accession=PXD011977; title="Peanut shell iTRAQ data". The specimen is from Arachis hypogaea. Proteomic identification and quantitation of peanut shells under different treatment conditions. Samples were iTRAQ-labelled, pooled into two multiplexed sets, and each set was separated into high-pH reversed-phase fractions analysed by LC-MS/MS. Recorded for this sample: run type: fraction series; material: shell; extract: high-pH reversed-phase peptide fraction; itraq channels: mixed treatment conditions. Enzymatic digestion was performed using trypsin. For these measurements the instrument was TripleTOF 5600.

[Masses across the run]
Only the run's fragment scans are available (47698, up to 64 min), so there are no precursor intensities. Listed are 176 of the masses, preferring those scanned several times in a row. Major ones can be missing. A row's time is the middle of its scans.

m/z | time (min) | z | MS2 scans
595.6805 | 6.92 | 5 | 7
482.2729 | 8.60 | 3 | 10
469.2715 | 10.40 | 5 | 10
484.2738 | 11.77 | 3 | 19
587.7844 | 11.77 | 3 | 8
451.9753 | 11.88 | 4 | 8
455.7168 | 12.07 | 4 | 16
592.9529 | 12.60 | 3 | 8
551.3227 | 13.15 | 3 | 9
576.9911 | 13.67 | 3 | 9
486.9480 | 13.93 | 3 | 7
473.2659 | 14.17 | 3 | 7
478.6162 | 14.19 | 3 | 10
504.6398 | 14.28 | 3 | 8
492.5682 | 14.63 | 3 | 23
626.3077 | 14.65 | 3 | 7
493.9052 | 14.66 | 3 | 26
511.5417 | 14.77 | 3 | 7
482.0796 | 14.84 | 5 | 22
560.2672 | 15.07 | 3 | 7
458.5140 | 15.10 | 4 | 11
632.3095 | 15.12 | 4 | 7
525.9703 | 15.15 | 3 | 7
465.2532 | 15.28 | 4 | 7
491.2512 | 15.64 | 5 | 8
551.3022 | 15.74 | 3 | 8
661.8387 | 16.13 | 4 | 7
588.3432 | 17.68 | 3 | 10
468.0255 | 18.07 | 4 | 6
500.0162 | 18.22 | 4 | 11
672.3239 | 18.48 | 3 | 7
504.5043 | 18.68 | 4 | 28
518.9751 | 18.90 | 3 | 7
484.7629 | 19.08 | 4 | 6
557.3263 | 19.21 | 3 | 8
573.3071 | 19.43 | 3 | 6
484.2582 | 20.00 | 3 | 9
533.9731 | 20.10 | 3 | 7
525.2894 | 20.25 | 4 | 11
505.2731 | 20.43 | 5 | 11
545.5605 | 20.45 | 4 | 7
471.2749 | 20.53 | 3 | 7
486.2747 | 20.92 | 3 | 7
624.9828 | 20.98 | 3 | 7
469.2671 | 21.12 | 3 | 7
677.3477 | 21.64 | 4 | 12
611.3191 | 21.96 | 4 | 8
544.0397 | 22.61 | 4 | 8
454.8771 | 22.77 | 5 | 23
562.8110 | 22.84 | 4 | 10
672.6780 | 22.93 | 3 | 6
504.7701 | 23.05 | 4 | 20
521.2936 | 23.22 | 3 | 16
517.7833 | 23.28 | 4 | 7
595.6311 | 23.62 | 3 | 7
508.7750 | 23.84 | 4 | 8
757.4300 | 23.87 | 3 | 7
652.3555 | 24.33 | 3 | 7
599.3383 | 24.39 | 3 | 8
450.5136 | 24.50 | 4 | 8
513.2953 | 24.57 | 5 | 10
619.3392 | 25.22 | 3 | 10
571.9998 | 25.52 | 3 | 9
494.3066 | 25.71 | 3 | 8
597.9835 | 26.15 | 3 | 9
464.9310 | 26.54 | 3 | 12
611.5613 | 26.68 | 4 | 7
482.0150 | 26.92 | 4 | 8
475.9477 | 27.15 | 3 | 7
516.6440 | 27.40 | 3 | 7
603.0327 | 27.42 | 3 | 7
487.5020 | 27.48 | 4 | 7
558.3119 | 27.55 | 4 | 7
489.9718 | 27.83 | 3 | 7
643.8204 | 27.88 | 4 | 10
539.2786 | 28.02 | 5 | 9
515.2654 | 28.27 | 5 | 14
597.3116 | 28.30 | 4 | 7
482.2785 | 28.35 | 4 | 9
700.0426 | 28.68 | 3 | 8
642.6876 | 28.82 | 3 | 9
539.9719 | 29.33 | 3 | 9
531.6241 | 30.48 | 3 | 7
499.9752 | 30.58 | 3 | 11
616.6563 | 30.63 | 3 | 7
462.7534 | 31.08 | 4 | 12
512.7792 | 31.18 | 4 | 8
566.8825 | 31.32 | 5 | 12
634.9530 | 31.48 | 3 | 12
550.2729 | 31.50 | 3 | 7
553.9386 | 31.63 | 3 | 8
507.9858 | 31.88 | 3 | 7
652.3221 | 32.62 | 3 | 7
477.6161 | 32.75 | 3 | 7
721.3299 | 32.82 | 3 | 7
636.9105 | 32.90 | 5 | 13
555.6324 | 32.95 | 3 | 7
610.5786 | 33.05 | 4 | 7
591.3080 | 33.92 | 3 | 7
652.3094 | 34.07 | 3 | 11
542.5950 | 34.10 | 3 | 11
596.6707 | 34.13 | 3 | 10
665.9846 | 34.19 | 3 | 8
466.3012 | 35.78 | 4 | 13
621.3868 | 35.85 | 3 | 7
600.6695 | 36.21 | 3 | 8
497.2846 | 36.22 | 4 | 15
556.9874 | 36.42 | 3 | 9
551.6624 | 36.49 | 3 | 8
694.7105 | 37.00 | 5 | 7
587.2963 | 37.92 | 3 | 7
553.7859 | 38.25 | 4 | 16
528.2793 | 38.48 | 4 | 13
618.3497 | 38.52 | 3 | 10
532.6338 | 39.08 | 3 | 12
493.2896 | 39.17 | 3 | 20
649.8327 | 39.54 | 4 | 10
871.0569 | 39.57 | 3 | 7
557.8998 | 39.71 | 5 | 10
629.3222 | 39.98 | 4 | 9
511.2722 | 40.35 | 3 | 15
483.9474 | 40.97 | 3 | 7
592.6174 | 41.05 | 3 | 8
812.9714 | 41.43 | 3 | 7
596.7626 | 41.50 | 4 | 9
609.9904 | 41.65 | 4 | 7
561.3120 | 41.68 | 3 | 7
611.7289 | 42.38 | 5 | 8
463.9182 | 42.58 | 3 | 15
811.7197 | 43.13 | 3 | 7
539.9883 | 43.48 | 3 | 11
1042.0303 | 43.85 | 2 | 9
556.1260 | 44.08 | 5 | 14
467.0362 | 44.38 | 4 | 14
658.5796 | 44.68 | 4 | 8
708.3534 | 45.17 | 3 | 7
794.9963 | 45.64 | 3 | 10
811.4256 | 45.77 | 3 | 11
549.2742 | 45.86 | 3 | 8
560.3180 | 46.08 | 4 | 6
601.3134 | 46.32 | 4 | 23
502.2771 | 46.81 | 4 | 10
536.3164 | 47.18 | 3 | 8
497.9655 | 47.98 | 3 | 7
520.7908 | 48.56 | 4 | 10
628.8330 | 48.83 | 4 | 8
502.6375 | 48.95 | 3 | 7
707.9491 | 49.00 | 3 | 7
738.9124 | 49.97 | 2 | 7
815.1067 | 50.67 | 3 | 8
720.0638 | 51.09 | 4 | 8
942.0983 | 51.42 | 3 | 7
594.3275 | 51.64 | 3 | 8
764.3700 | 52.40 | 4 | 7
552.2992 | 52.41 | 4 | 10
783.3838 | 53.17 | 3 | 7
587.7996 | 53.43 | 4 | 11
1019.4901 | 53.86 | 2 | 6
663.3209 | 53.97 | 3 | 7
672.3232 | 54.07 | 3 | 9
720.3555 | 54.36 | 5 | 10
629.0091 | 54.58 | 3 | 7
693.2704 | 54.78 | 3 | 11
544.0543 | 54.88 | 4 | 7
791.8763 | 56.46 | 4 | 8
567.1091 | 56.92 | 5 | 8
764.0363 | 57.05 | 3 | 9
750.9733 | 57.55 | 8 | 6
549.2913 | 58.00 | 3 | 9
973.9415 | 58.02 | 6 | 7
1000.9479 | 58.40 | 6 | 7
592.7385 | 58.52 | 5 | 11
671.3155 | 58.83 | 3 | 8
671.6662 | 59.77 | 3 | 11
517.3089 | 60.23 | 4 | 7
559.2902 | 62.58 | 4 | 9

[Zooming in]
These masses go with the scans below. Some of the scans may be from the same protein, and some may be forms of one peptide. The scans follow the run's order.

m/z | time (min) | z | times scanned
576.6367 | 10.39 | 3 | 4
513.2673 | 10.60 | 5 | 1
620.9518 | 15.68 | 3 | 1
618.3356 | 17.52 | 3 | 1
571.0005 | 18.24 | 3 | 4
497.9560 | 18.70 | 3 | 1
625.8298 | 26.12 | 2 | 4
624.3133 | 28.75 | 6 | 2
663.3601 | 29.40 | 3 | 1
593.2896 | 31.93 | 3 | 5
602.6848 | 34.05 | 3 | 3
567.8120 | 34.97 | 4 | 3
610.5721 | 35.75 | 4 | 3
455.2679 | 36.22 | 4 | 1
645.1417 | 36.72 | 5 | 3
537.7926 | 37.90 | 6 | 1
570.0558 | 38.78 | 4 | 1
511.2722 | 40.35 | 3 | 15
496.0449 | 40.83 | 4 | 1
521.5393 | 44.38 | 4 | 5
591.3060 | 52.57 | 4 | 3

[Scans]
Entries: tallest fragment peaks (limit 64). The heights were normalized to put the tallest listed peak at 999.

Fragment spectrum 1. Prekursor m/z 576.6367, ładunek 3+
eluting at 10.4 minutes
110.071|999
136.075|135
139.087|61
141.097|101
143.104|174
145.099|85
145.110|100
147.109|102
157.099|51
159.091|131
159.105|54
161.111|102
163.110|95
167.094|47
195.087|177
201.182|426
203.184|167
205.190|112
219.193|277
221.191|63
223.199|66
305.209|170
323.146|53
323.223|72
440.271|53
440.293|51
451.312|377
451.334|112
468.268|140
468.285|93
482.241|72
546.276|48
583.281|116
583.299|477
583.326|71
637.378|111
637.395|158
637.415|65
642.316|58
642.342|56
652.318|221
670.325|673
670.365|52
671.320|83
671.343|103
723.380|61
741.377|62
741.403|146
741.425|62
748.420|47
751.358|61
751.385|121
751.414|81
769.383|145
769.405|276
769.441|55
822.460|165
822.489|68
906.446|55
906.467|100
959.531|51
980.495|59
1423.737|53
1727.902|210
Ions assigned: 110.071 (immonium H); 136.075 (immonium Y); 159.091 (immonium W); 167.094 (int. HG-CO); 195.087 (int. HG); 305.209 (tag ion); 323.146 (int. HGQ); 440.271 (a1); 451.312 (y1); 468.268 (b1); 482.241 (b6++); 546.276 (b7++); 583.299 (b2); 637.395 (y2); 642.342 (a3); 652.318 (b3-H2O); 670.325 (b3); 671.320 (b3 13C); 741.403 (a4); 748.420 (y3-NH3); 751.385 (b4-H2O); 769.405 (b4); 822.489 (y4); 906.467 (b5); 959.531 (y5); 1727.902 (parent)
Proposed sequence: (itraq8)-YDSVHGQWK(itraq8) 0.99

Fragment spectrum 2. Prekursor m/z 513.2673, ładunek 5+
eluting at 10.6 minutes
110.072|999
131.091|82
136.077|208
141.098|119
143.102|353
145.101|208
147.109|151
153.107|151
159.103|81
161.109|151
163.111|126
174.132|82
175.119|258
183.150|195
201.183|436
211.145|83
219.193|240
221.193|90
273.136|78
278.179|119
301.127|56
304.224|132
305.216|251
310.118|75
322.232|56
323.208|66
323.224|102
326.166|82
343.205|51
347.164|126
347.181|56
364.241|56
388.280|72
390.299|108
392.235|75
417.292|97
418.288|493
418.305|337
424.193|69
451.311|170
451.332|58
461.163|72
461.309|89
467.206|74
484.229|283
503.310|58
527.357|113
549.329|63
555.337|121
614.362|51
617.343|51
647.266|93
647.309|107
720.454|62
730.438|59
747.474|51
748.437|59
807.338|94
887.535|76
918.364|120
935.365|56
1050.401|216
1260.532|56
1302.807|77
Ions assigned: 110.072 (immonium H); 136.077 (immonium Y); 175.119 (y1); 183.150 (int. PI-CO); 211.145 (int. PI); 273.136 (int. YH-CO); 278.179 (b2++); 301.127 (int. YH); 305.216 (tag ion); 310.118 (int. HGD); 326.166 (int. PID); 347.164 (y3); 390.299 (a1); 392.235 (b4++); 418.305 (b1); 461.163 (int. C(cam)YH); 467.206 (y4-NH3); 484.229 (y4); 527.357 (a2); 555.337 (b2); 647.309 (y5); 748.437 (b8-NH3++); 807.338 (y6); 918.364 (y7-NH3); 935.365 (y7); 1050.401 (y8); 1260.532 (y10); 1302.807 (b6)
Proposed sequence: (itraq8)-LHLDSK(itraq8)PIDQC(cam)YHGDR 0.99

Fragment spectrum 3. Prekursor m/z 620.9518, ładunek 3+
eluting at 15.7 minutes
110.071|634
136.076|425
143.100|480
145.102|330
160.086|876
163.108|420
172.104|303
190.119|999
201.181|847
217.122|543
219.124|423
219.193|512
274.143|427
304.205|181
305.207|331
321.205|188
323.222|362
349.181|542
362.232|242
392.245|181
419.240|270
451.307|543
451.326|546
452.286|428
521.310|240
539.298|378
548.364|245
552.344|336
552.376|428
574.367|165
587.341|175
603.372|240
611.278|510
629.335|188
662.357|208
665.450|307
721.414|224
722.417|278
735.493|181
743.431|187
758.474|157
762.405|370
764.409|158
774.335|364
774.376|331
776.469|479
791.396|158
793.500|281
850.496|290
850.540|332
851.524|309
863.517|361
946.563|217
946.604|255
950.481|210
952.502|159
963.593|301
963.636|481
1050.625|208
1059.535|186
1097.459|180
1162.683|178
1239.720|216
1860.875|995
Ions assigned: 110.071 (immonium H); 136.076 (immonium Y); 305.207 (tag ion); 349.181 (y3); 452.286 (b1); 521.310 (b2-H2O); 539.298 (b2); 611.278 (y5); 764.409 (b4); 774.335 (y6); 950.481 (b6); 1097.459 (y9); 1860.875 (parent)
Proposed sequence: (itraq8)-FSPQEGHYFDSSR 0.99

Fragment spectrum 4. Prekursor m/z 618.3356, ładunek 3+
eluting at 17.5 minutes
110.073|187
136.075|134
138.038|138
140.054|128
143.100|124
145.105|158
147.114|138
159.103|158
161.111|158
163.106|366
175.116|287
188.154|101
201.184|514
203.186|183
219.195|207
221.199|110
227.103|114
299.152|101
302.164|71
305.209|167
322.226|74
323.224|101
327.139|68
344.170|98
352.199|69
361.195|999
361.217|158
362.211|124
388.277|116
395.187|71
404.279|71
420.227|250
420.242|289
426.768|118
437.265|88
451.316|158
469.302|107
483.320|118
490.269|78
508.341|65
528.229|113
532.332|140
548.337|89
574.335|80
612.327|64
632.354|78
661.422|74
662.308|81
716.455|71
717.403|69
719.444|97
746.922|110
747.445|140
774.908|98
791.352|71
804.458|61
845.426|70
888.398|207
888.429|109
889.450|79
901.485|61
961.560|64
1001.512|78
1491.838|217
Ions assigned: 175.116 (y1); 305.209 (tag ion); 344.170 (y2-NH3); 361.195 (y2); 420.242 (b1); 426.768 (b2++); 483.320 (b3++); 528.229 (int. PESVD); 612.327 (parent-H2O+++); 662.308 (y5); 717.403 (y9++); 746.922 (b8++); 791.352 (y6); 888.429 (y7); 1001.512 (y8)
Proposed sequence: (itraq8)-DK(itraq8)LPESVDWR 0.99

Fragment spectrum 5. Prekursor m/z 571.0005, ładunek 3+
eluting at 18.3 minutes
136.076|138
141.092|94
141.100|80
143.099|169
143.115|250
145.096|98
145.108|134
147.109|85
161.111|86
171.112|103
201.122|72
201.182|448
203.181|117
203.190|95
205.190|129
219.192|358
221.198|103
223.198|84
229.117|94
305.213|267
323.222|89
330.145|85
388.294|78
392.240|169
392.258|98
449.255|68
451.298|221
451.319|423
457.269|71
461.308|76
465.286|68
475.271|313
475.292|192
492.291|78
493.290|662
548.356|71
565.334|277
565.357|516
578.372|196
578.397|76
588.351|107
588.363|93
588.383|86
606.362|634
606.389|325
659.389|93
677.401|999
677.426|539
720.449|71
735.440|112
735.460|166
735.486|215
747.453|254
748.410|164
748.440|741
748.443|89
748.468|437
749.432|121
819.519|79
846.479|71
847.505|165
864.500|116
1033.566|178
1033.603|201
Ions assigned: 305.213 (tag ion); 392.240 (b1); 451.319 (y1); 465.286 (a2); 475.271 (b2-H2O); 493.290 (b2); 565.334 (parent-NH3+++); 565.357 (y2); 578.372 (a3); 588.363 (b3-H2O); 606.362 (b3); 659.389 (b4-H2O); 677.401 (b4); 720.449 (a5); 735.460 (y4); 748.443 (b5); 819.519 (a6); 846.479 (y5-H2O); 847.505 (b6); 864.500 (y5); 1033.566 (b8)
Proposed sequence: (itraq8)-STIAAVEGINK(itraq8) 0.99

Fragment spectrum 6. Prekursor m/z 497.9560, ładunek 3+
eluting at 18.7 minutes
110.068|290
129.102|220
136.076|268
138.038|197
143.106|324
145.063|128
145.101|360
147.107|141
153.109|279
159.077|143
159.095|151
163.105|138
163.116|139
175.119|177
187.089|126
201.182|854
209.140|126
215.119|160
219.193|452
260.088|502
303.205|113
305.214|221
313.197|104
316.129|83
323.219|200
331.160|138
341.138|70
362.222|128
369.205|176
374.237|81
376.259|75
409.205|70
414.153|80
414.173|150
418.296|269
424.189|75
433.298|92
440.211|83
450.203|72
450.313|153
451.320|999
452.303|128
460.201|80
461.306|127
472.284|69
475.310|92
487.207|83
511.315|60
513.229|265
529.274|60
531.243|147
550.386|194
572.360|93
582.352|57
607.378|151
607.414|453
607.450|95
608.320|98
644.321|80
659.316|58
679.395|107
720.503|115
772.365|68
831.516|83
Ions assigned: 145.063 (b2); 260.088 (b3); 305.214 (tag ion); 341.138 (b4-H2O); 451.320 (y1); 460.201 (b5); 513.229 (b6-H2O); 531.243 (b6); 550.386 (y2); 607.414 (y3); 644.321 (b7); 720.503 (y4); 772.365 (b8); 831.516 (y5-NH3)
Proposed sequence: SGDVTALQIGVK(itraq8) 0.99

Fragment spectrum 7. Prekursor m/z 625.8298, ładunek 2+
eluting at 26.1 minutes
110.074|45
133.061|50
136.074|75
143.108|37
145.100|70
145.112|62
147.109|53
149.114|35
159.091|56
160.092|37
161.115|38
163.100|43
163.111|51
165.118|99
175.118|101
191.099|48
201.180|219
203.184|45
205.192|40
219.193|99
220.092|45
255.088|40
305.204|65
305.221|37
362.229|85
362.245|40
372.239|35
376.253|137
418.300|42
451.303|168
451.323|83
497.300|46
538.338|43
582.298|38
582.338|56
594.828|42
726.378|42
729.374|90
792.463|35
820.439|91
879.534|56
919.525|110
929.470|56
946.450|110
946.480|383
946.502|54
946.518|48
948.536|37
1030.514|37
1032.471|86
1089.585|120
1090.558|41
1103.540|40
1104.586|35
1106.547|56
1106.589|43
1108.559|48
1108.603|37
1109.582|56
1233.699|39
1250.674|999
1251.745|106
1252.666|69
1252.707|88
Ions assigned: 136.074 (immonium Y); 175.118 (y1); 305.204 (tag ion); 362.229 (b1); 497.300 (a2); 582.338 (b3); 726.378 (y6); 729.374 (b4); 929.470 (b6); 1250.674 (parent)
Proposed sequence: (itraq8)-GYGFVTFR 0.90

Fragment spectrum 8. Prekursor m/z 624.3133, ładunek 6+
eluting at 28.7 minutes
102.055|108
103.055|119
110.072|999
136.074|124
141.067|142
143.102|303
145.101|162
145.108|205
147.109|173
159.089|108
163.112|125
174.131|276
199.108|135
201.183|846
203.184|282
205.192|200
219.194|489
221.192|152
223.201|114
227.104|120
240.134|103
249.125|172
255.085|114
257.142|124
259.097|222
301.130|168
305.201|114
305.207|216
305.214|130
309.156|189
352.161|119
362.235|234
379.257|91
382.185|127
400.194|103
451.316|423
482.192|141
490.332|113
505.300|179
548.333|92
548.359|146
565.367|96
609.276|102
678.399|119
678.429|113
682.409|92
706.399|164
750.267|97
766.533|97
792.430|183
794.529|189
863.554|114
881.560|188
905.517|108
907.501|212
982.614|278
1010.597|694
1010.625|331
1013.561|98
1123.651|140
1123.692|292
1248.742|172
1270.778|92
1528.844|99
Ions assigned: 102.055 (immonium E); 110.072 (immonium H); 136.074 (immonium Y); 305.214 (tag ion); 352.161 (int. DHV); 362.235 (b1); 382.185 (int. FHP); 400.194 (int. HVY); 451.316 (y1); 766.533 (a2); 792.430 (y4-H2O); 794.529 (b2); 863.554 (b3-H2O); 881.560 (b3); 907.501 (y5); 982.614 (a4); 1010.597 (b4); 1123.692 (b5); 1270.778 (b6); 1528.844 (b8)
Proposed sequence: (itraq8)-GK(itraq8)SELFEEAGEDHVYHIFHPETEK(itraq8) 0.90

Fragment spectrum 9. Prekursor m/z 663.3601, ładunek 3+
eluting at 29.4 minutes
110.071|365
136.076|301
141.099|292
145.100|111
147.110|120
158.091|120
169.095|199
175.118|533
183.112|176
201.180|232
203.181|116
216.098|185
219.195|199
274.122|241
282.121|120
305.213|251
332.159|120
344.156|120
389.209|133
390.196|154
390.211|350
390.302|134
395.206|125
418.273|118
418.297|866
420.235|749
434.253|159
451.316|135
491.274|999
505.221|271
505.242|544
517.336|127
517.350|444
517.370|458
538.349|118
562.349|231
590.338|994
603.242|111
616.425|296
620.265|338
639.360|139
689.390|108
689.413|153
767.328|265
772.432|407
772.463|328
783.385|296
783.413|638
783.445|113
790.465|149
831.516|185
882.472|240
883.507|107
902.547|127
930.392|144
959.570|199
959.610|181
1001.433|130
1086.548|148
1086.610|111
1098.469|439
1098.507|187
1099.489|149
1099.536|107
Ions assigned: 110.071 (immonium H); 158.091 (y1-NH3); 175.118 (y1); 216.098 (int. TGG); 282.121 (int. GSH); 305.213 (tag ion); 389.209 (y3); 390.302 (a1); 395.206 (int. GSHL); 418.297 (b1); 517.370 (b2); 616.425 (b3); 639.360 (y5); 783.413 (y7); 831.516 (b6); 882.472 (y8); 902.547 (b7); 959.570 (b8); 1086.548 (y10)
Proposed sequence: (itraq8)-IVVTGGAGFVGSHLVDR 0.99

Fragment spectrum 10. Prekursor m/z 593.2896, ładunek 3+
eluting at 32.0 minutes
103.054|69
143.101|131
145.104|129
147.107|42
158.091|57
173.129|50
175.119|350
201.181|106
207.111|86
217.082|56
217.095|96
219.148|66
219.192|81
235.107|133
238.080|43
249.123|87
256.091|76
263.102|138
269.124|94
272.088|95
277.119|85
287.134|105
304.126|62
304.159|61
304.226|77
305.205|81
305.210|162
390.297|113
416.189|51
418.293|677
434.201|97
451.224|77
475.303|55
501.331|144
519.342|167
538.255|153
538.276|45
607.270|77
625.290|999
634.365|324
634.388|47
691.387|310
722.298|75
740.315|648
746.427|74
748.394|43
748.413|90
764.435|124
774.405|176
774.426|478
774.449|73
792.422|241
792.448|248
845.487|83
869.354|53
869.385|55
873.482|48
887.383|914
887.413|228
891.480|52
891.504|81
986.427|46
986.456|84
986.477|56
Ions assigned: 158.091 (y1-NH3); 175.119 (y1); 207.111 (int. SF-CO); 217.082 (int. TD); 217.095 (int. SF-H2O); 235.107 (int. SF); 249.123 (int. FE-CO); 263.102 (int. FD); 277.119 (int. FE); 287.134 (y2-NH3); 304.159 (y2); 305.210 (tag ion); 390.297 (a1); 418.293 (b1); 434.201 (y3-NH3); 451.224 (y3); 501.331 (b2-H2O); 519.342 (b2); 538.255 (y4); 607.270 (y5-H2O); 625.290 (y5); 634.365 (b3); 691.387 (b4); 722.298 (y6-H2O); 740.315 (y6); 764.435 (a5); 774.426 (b5-H2O); 792.422 (b5); 869.385 (y7-H2O); 873.482 (b6-H2O); 887.383 (y7); 891.504 (b6); 986.456 (y8)
Proposed sequence: (itraq8)-LTDGTVFDSSFER 0.99

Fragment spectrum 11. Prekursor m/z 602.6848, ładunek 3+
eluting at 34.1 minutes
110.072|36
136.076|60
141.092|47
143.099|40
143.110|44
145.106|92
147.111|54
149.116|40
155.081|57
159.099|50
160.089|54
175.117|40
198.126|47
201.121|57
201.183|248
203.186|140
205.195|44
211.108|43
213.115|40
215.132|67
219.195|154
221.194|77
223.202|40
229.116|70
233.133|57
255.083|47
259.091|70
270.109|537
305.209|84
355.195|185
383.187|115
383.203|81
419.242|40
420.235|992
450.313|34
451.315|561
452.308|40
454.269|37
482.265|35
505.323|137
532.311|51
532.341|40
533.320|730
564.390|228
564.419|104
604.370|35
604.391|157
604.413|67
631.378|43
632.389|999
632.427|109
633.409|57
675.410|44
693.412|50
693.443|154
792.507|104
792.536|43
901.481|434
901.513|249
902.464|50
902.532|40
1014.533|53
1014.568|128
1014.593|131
Ions assigned: 155.081 (int. PG); 201.121 (int. DI-CO); 229.116 (int. DI); 270.109 (int. PGD); 305.209 (tag ion); 383.187 (int. PGDI); 420.235 (b1); 451.315 (y1); 505.323 (a2); 533.320 (b2); 564.390 (y2); 604.391 (a3); 632.389 (b3); 693.443 (y3); 792.507 (y4); 901.481 (b6); 1014.568 (b7)
Proposed sequence: (itraq8)-DLVPGDIVELK(itraq8) 0.99

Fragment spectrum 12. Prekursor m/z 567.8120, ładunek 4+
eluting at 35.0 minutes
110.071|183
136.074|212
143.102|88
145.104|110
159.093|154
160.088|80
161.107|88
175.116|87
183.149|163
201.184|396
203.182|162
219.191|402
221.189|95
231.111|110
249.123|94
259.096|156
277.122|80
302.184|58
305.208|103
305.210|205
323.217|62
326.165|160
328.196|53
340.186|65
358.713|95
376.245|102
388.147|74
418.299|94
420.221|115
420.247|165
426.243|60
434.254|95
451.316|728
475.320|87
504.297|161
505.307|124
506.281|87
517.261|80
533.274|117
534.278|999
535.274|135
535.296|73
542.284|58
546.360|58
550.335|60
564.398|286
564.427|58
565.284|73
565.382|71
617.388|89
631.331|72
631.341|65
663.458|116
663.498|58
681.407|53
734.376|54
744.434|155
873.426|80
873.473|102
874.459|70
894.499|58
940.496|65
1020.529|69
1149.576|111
Ions assigned: 305.210 (tag ion); 340.186 (int. PIE); 420.247 (b1); 451.316 (y1); 475.320 (y6++); 506.281 (a2); 517.261 (b2-NH3); 534.278 (b2); 535.274 (b2 13C); 564.398 (y2); 631.331 (b3); 663.458 (y3); 744.434 (b4); 873.473 (b5); 1020.529 (b6); 1149.576 (b7)
Proposed sequence: (itraq8)-DNPIEFELGTGQVIK(itraq8) 0.99

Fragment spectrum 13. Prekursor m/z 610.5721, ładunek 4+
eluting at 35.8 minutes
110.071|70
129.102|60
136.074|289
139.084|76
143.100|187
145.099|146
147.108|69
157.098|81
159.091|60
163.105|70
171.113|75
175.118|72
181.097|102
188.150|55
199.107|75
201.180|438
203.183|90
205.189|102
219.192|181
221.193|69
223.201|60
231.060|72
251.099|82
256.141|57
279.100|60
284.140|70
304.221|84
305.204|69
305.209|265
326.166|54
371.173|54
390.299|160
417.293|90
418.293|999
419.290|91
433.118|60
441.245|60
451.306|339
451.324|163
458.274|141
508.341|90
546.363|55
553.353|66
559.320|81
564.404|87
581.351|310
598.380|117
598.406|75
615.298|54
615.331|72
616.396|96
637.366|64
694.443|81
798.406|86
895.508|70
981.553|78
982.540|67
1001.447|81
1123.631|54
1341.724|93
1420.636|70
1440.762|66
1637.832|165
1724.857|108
Ions assigned: 136.074 (immonium Y); 159.091 (immonium W); 305.209 (tag ion); 371.173 (int. SPW); 390.299 (a1); 418.293 (b1); 419.290 (b1 13C); 451.324 (y1); 508.341 (y2); 598.380 (b3-H2O); 616.396 (b3); 637.366 (y3); 1637.832 (y10); 1724.857 (y11)
Proposed sequence: (itraq8)-LPTVSPWRPWYDEGK(itraq8) 0.99

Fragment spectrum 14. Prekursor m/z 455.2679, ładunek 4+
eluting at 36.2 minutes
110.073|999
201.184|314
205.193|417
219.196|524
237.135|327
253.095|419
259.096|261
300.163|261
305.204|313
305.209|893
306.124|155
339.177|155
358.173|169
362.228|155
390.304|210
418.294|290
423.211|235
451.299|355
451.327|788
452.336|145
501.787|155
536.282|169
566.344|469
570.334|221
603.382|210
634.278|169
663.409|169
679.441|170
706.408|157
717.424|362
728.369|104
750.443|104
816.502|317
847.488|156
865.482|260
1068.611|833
Ions assigned: 110.073 (immonium H); 237.135 (int. VH); 253.095 (int. HD); 305.209 (tag ion); 390.304 (a1); 418.294 (b1); 451.327 (y1); 452.336 (y1 13C); 501.787 (y6++); 566.344 (y2); 570.334 (b8++); 679.441 (y3); 717.424 (b4); 750.443 (y4); 816.502 (b5); 847.488 (y5-H2O); 865.482 (y5); 1068.611 (b7)
Proposed sequence: (itraq8)-LEGLVHDAIDK(itraq8) 0.99

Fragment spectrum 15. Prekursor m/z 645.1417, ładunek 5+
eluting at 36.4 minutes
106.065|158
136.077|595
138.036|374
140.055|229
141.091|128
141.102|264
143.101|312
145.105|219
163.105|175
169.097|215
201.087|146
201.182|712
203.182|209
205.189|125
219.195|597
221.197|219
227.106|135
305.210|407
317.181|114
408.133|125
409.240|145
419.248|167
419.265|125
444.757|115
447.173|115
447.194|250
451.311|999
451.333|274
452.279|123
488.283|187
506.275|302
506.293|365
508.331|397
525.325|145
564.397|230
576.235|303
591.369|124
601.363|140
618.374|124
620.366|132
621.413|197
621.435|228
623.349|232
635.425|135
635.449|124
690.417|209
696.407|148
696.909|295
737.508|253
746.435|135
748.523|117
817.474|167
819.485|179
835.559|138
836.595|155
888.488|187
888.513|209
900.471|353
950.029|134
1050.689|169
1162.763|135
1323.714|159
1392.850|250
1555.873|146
Ions assigned: 136.077 (immonium Y); 305.210 (tag ion); 408.133 (int. DYE); 451.311 (y1); 488.283 (y6-NH3++); 525.325 (b4++); 564.397 (y2); 635.449 (y3); 696.909 (b7++); 737.508 (b1); 748.523 (y4); 836.595 (b2); 900.471 (b10++); 950.029 (b11++); 1162.763 (b5); 1323.714 (y9); 1392.850 (b7); 1555.873 (b8)
Proposed sequence: (itraq8)-K(itraq8)VVNIDDYEDVPAYDELALK(itraq8) 0.99

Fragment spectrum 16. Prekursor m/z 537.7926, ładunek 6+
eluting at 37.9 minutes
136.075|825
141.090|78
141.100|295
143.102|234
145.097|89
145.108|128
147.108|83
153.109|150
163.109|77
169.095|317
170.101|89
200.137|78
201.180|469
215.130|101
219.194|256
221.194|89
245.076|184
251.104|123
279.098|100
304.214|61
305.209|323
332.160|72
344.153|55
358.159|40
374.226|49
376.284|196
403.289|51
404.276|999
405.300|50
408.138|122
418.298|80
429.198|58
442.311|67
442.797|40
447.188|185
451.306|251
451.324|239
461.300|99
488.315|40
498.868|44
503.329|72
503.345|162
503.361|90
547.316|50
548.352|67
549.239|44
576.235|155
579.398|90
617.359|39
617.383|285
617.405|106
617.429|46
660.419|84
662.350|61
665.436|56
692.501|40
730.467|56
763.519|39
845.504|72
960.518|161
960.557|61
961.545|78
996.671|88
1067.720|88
Ions assigned: 136.075 (immonium Y); 305.209 (tag ion); 332.160 (int. PAY); 358.159 (int. DEL); 376.284 (a1); 404.276 (b1); 408.138 (int. DYE); 429.198 (int. DELA); 442.311 (y2++); 447.188 (int. PAYD); 451.324 (y1); 503.345 (b2); 617.383 (b3); 617.429 (int. ALK(itraq8)); 730.467 (b4); 845.504 (b5); 960.518 (b6); 996.671 (y3); 1067.720 (y4)
Proposed sequence: (itraq8)-VVNIDDYEDVPAYDELALK(itraq8)K(itraq8) 0.99

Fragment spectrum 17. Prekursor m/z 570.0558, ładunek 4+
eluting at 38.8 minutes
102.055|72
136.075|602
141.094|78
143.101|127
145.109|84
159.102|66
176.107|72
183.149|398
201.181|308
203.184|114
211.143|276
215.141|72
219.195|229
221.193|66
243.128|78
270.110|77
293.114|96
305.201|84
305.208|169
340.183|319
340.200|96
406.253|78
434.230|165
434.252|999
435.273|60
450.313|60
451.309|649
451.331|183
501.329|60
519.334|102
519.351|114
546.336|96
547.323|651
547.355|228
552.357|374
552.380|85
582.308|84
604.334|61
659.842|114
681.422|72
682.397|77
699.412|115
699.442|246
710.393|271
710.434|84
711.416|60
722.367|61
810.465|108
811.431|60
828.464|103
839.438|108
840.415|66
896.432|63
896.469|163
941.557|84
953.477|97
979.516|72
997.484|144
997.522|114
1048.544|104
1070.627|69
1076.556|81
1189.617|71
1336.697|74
Ions assigned: 102.055 (immonium E); 136.075 (immonium Y); 183.149 (int. PL-CO); 211.143 (int. PL); 215.141 (int. LE-CO); 243.128 (int. LE); 293.114 (int. YE); 305.208 (tag ion); 340.183 (int. PLE); 406.253 (a1); 434.252 (b1); 451.309 (y1); 519.351 (a2); 547.355 (b2); 552.357 (y2); 582.308 (int. PLEIE); 681.422 (y3-H2O); 682.397 (a3); 699.442 (y3); 710.393 (b3); 711.416 (y10-NH3++); 810.465 (y4-H2O); 811.431 (y4-NH3); 828.464 (y4); 839.438 (b4); 896.469 (b5); 941.557 (y5); 979.516 (b6-H2O); 997.522 (b6); 1070.627 (y6); 1076.556 (b7-H2O); 1189.617 (b8-H2O); 1336.697 (b9)
Proposed sequence: (itraq8)-EIYEGTPLEIEFTK(itraq8) 0.99

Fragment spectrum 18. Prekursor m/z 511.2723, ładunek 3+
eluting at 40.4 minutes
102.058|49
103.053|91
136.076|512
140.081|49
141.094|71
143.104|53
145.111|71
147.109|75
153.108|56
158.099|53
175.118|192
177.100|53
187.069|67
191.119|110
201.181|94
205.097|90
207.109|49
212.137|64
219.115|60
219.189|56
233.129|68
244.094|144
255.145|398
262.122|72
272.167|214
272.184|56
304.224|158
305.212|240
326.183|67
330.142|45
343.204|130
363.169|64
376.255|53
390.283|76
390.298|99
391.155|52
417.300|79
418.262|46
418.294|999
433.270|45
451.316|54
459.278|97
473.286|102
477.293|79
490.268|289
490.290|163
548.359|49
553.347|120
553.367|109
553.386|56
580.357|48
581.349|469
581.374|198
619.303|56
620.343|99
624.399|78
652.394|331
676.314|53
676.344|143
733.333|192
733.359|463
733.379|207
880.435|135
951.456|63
Ions assigned: 136.076 (immonium Y); 175.118 (y1); 177.100 (int. FG-CO); 187.069 (int. GE); 191.119 (int. AF-CO); 205.097 (int. FG); 219.115 (int. AF); 244.094 (int. GGE); 255.145 (y2-NH3); 272.167 (y2); 305.212 (tag ion); 326.183 (y3-NH3); 343.204 (y3); 390.298 (a1); 391.155 (int. FGGE); 418.294 (b1); 490.268 (y4); 553.367 (a2); 581.349 (b2); 619.303 (y5); 624.399 (a3); 652.394 (b3); 676.344 (y6); 733.359 (y7); 880.435 (y8); 951.456 (y9)
Proposed sequence: (itraq8)-LYAFGGEFAPR 0.99

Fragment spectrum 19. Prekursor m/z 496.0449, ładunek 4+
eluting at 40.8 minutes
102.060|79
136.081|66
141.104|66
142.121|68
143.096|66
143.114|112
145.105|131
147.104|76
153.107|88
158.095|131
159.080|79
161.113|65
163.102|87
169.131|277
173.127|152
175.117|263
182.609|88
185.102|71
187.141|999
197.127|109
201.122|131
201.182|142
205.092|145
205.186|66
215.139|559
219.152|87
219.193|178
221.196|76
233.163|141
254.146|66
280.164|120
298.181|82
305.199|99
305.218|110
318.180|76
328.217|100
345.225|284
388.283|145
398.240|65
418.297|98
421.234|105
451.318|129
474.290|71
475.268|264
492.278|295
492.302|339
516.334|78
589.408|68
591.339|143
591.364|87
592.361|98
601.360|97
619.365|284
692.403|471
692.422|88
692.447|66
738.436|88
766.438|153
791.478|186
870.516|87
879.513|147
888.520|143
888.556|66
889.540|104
Ions assigned: 158.095 (y1-NH3); 173.127 (int. VT-CO); 175.117 (y1); 187.141 (a2); 197.127 (b2-H2O); 201.122 (int. VT); 215.139 (b2); 318.180 (int. LFG); 328.217 (b3); 345.225 (y3); 475.268 (y4-NH3); 492.302 (y4); 591.364 (y5); 601.360 (int. GEK(itraq8)-H2O); 619.365 (int. GEK(itraq8)); 692.403 (y6); 766.438 (int. FGEK(itraq8)); 791.478 (y7); 870.516 (y8-H2O); 888.520 (y8)
Proposed sequence: TLLFGEK(itraq8)PVTVFGIR 0.99

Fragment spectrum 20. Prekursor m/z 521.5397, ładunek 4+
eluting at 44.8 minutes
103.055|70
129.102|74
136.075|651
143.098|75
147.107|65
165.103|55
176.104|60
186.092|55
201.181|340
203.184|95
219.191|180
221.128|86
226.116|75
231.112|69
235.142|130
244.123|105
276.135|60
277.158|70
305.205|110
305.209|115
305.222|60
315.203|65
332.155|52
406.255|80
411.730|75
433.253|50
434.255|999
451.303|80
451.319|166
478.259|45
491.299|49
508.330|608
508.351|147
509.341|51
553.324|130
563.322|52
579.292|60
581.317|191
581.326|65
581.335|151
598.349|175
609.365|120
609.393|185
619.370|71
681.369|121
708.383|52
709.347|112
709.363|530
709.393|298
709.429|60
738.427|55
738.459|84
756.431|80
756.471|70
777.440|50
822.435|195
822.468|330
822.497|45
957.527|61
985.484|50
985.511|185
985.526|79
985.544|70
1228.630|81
Ions assigned: 136.075 (immonium Y); 276.135 (int. FQ); 277.158 (int. LY); 305.205 (y3++); 305.209 (tag ion); 406.255 (a1); 434.255 (b1); 451.319 (y1); 491.299 (y2-NH3); 508.330 (y2); 509.341 (y2 13C); 553.324 (a2); 563.322 (b2-H2O); 581.326 (b2); 609.393 (y3); 681.369 (a3); 709.393 (b3); 738.459 (y4-H2O); 756.471 (y4); 822.468 (b4); 957.527 (a5); 985.526 (b5); 1228.630 (b8)
Proposed sequence: (itraq8)-EFQLYVSGVFTGK(itraq8) 0.99

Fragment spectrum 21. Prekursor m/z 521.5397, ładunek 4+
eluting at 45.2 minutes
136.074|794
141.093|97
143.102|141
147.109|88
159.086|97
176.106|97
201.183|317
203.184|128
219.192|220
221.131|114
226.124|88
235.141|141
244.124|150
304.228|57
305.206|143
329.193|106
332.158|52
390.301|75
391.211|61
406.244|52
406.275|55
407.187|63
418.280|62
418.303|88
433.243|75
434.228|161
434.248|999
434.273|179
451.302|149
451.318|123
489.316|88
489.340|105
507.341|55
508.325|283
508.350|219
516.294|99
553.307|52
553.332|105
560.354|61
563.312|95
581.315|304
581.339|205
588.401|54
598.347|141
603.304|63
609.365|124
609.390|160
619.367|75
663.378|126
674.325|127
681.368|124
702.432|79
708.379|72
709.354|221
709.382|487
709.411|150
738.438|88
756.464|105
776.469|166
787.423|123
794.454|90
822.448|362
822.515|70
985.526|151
The same precursor as scan 20 and at about the same time. Recurring here: that scan's b1, b2, b3, b5, y1, y3, y3++ and y4.
Ions assigned: 136.074 (immonium Y); 244.124 (int. VSG); 305.206 (y3++); 406.275 (a1); 407.187 (int. YVSG); 434.248 (b1); 451.318 (y1); 508.350 (y2); 553.332 (a2); 563.312 (b2-H2O); 581.315 (b2); 609.390 (y3); 681.368 (a3); 709.382 (b3); 738.438 (y4-H2O); 756.464 (y4); 822.448 (b4); 985.526 (b5)
Proposed sequence: (itraq8)-EFQLYVSGVFTGK(itraq8) 0.99

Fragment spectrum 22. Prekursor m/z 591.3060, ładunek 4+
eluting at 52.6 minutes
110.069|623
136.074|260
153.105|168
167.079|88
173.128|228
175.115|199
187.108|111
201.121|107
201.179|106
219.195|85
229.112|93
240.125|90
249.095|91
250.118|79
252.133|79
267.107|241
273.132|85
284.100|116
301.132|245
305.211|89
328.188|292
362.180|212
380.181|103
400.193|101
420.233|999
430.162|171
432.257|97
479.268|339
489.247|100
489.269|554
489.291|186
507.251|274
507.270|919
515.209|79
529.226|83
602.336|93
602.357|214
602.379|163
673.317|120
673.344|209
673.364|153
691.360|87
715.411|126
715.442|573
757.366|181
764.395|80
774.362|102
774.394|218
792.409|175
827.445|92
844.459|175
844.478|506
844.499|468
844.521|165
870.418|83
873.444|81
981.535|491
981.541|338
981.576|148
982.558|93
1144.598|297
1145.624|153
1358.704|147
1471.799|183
Ions assigned: 110.069 (immonium H); 136.074 (immonium Y); 173.128 (int. TV-CO); 175.115 (y1); 201.121 (int. TV); 249.095 (int. HE-H2O); 267.107 (int. HE); 273.132 (int. YH-CO); 301.132 (int. YH); 305.211 (tag ion); 328.188 (y3-NH3); 400.193 (int. VYH); 420.233 (b1); 432.257 (y4); 479.268 (a2); 489.247 (b2-H2O); 489.269 (y5); 507.270 (b2); 602.357 (y6); 673.344 (b4-H2O); 691.360 (b4); 715.442 (y7); 764.395 (a5); 774.394 (b5-H2O); 792.409 (b5); 827.445 (y8-NH3); 844.478 (y8); 873.444 (b6-H2O); 981.541 (y9); 982.558 (y9 13C); 1144.598 (y10); 1358.704 (y12); 1471.799 (y13)
Proposed sequence: (itraq8)-DSPSTVLDVYHELIGSGLR 0.99

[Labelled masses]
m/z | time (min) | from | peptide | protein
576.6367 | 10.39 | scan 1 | (itraq8)-YDSVHGQWK(itraq8) | Glyceraldehyde-3-phosphate dehydrogenase (A0A444XWG6)
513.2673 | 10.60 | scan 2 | (itraq8)-LHLDSK(itraq8)PIDQC(cam)YHGDR | Gamma-interferon-inducible lysosomal thiol reductase (A0A445EVT5)
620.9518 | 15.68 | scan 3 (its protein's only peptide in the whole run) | (itraq8)-FSPQEGHYFDSSR | isoamylase (A0A444ZZS4) (rests on one peptide)
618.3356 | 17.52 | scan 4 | (itraq8)-DK(itraq8)LPESVDWR | Cysteine proteinase (A0A445CXS3)
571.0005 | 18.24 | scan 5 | (itraq8)-STIAAVEGINK(itraq8) | Cysteine proteinase (A0A445CXS3)
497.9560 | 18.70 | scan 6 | SGDVTALQIGVK(itraq8) | peptidylprolyl isomerase (A0A445DGQ0)
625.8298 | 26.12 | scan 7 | (itraq8)-GYGFVTFR | RRM domain-containing protein (A0A445DYM4)
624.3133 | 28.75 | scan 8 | (itraq8)-GK(itraq8)SELFEEAGEDHVYHIFHPETEK(itraq8) | Alpha/beta hydrolase fold-3 domain-containing protein (A0A444Z7K0)
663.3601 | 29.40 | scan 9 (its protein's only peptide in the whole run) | (itraq8)-IVVTGGAGFVGSHLVDR | UDP-glucuronate decarboxylase (A0A444YMX1) (rests on one peptide)
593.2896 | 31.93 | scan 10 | (itraq8)-LTDGTVFDSSFER | peptidylprolyl isomerase (A0A445DGQ0)
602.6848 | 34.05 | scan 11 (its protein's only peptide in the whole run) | (itraq8)-DLVPGDIVELK(itraq8) | P-type Ca(2+) transporter (A0A445CJB1) (rests on one peptide)
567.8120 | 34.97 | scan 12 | (itraq8)-DNPIEFELGTGQVIK(itraq8) | peptidylprolyl isomerase (A0A445DGQ0)
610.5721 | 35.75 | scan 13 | (itraq8)-LPTVSPWRPWYDEGK(itraq8) | Carboxypeptidase (A0A445EN51)
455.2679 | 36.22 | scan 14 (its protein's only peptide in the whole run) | (itraq8)-LEGLVHDAIDK(itraq8) | Aldehyde dehydrogenase domain-containing protein (A0A444ZF13) (rests on one peptide)
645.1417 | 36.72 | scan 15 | (itraq8)-K(itraq8)VVNIDDYEDVPAYDELALK(itraq8) | Cysteine proteinase (A0A445CXS3)
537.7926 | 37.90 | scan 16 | (itraq8)-VVNIDDYEDVPAYDELALK(itraq8)K(itraq8) | Cysteine proteinase (A0A445CXS3)
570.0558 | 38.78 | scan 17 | (itraq8)-EIYEGTPLEIEFTK(itraq8) | Uncharacterized protein (A0A444YYD4)
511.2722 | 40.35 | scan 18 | (itraq8)-LYAFGGEFAPR | Nitrile-specifier protein (A0A444ZBG5)
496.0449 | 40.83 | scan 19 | TLLFGEK(itraq8)PVTVFGIR | Glyceraldehyde-3-phosphate dehydrogenase (A0A444XWG6)
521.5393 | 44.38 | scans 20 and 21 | (itraq8)-EFQLYVSGVFTGK(itraq8) | a variant or close relative of Cysteine proteinase (A0A445CXS3)
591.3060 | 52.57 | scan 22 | (itraq8)-DSPSTVLDVYHELIGSGLR | Carboxypeptidase (A0A445EN51)

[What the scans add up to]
- Scans 1 and 19: 2 peptides of Glyceraldehyde-3-phosphate dehydrogenase (Ahy_B08g088981, A0A444XWG6). These scans cover residues 49-57 and 68-82 of its 336 residues.
- Scans 4, 5, 15, 16, 20 and 21: 5 peptides of Cysteine proteinase (Ahy_A06g030910, A0A445CXS3) or of its close relatives.
- Scans 6, 10 and 12: 3 peptides of peptidylprolyl isomerase (Ahy_A04g019837, A0A445DGQ0). These scans cover residues 23-34 and 58-85 of its 147 residues.
- Scans 13 and 22: 2 peptides of Carboxypeptidase (Ahy_A01g001402, A0A445EN51). These scans cover residues 355-373 and 399-413 of its 466 residues.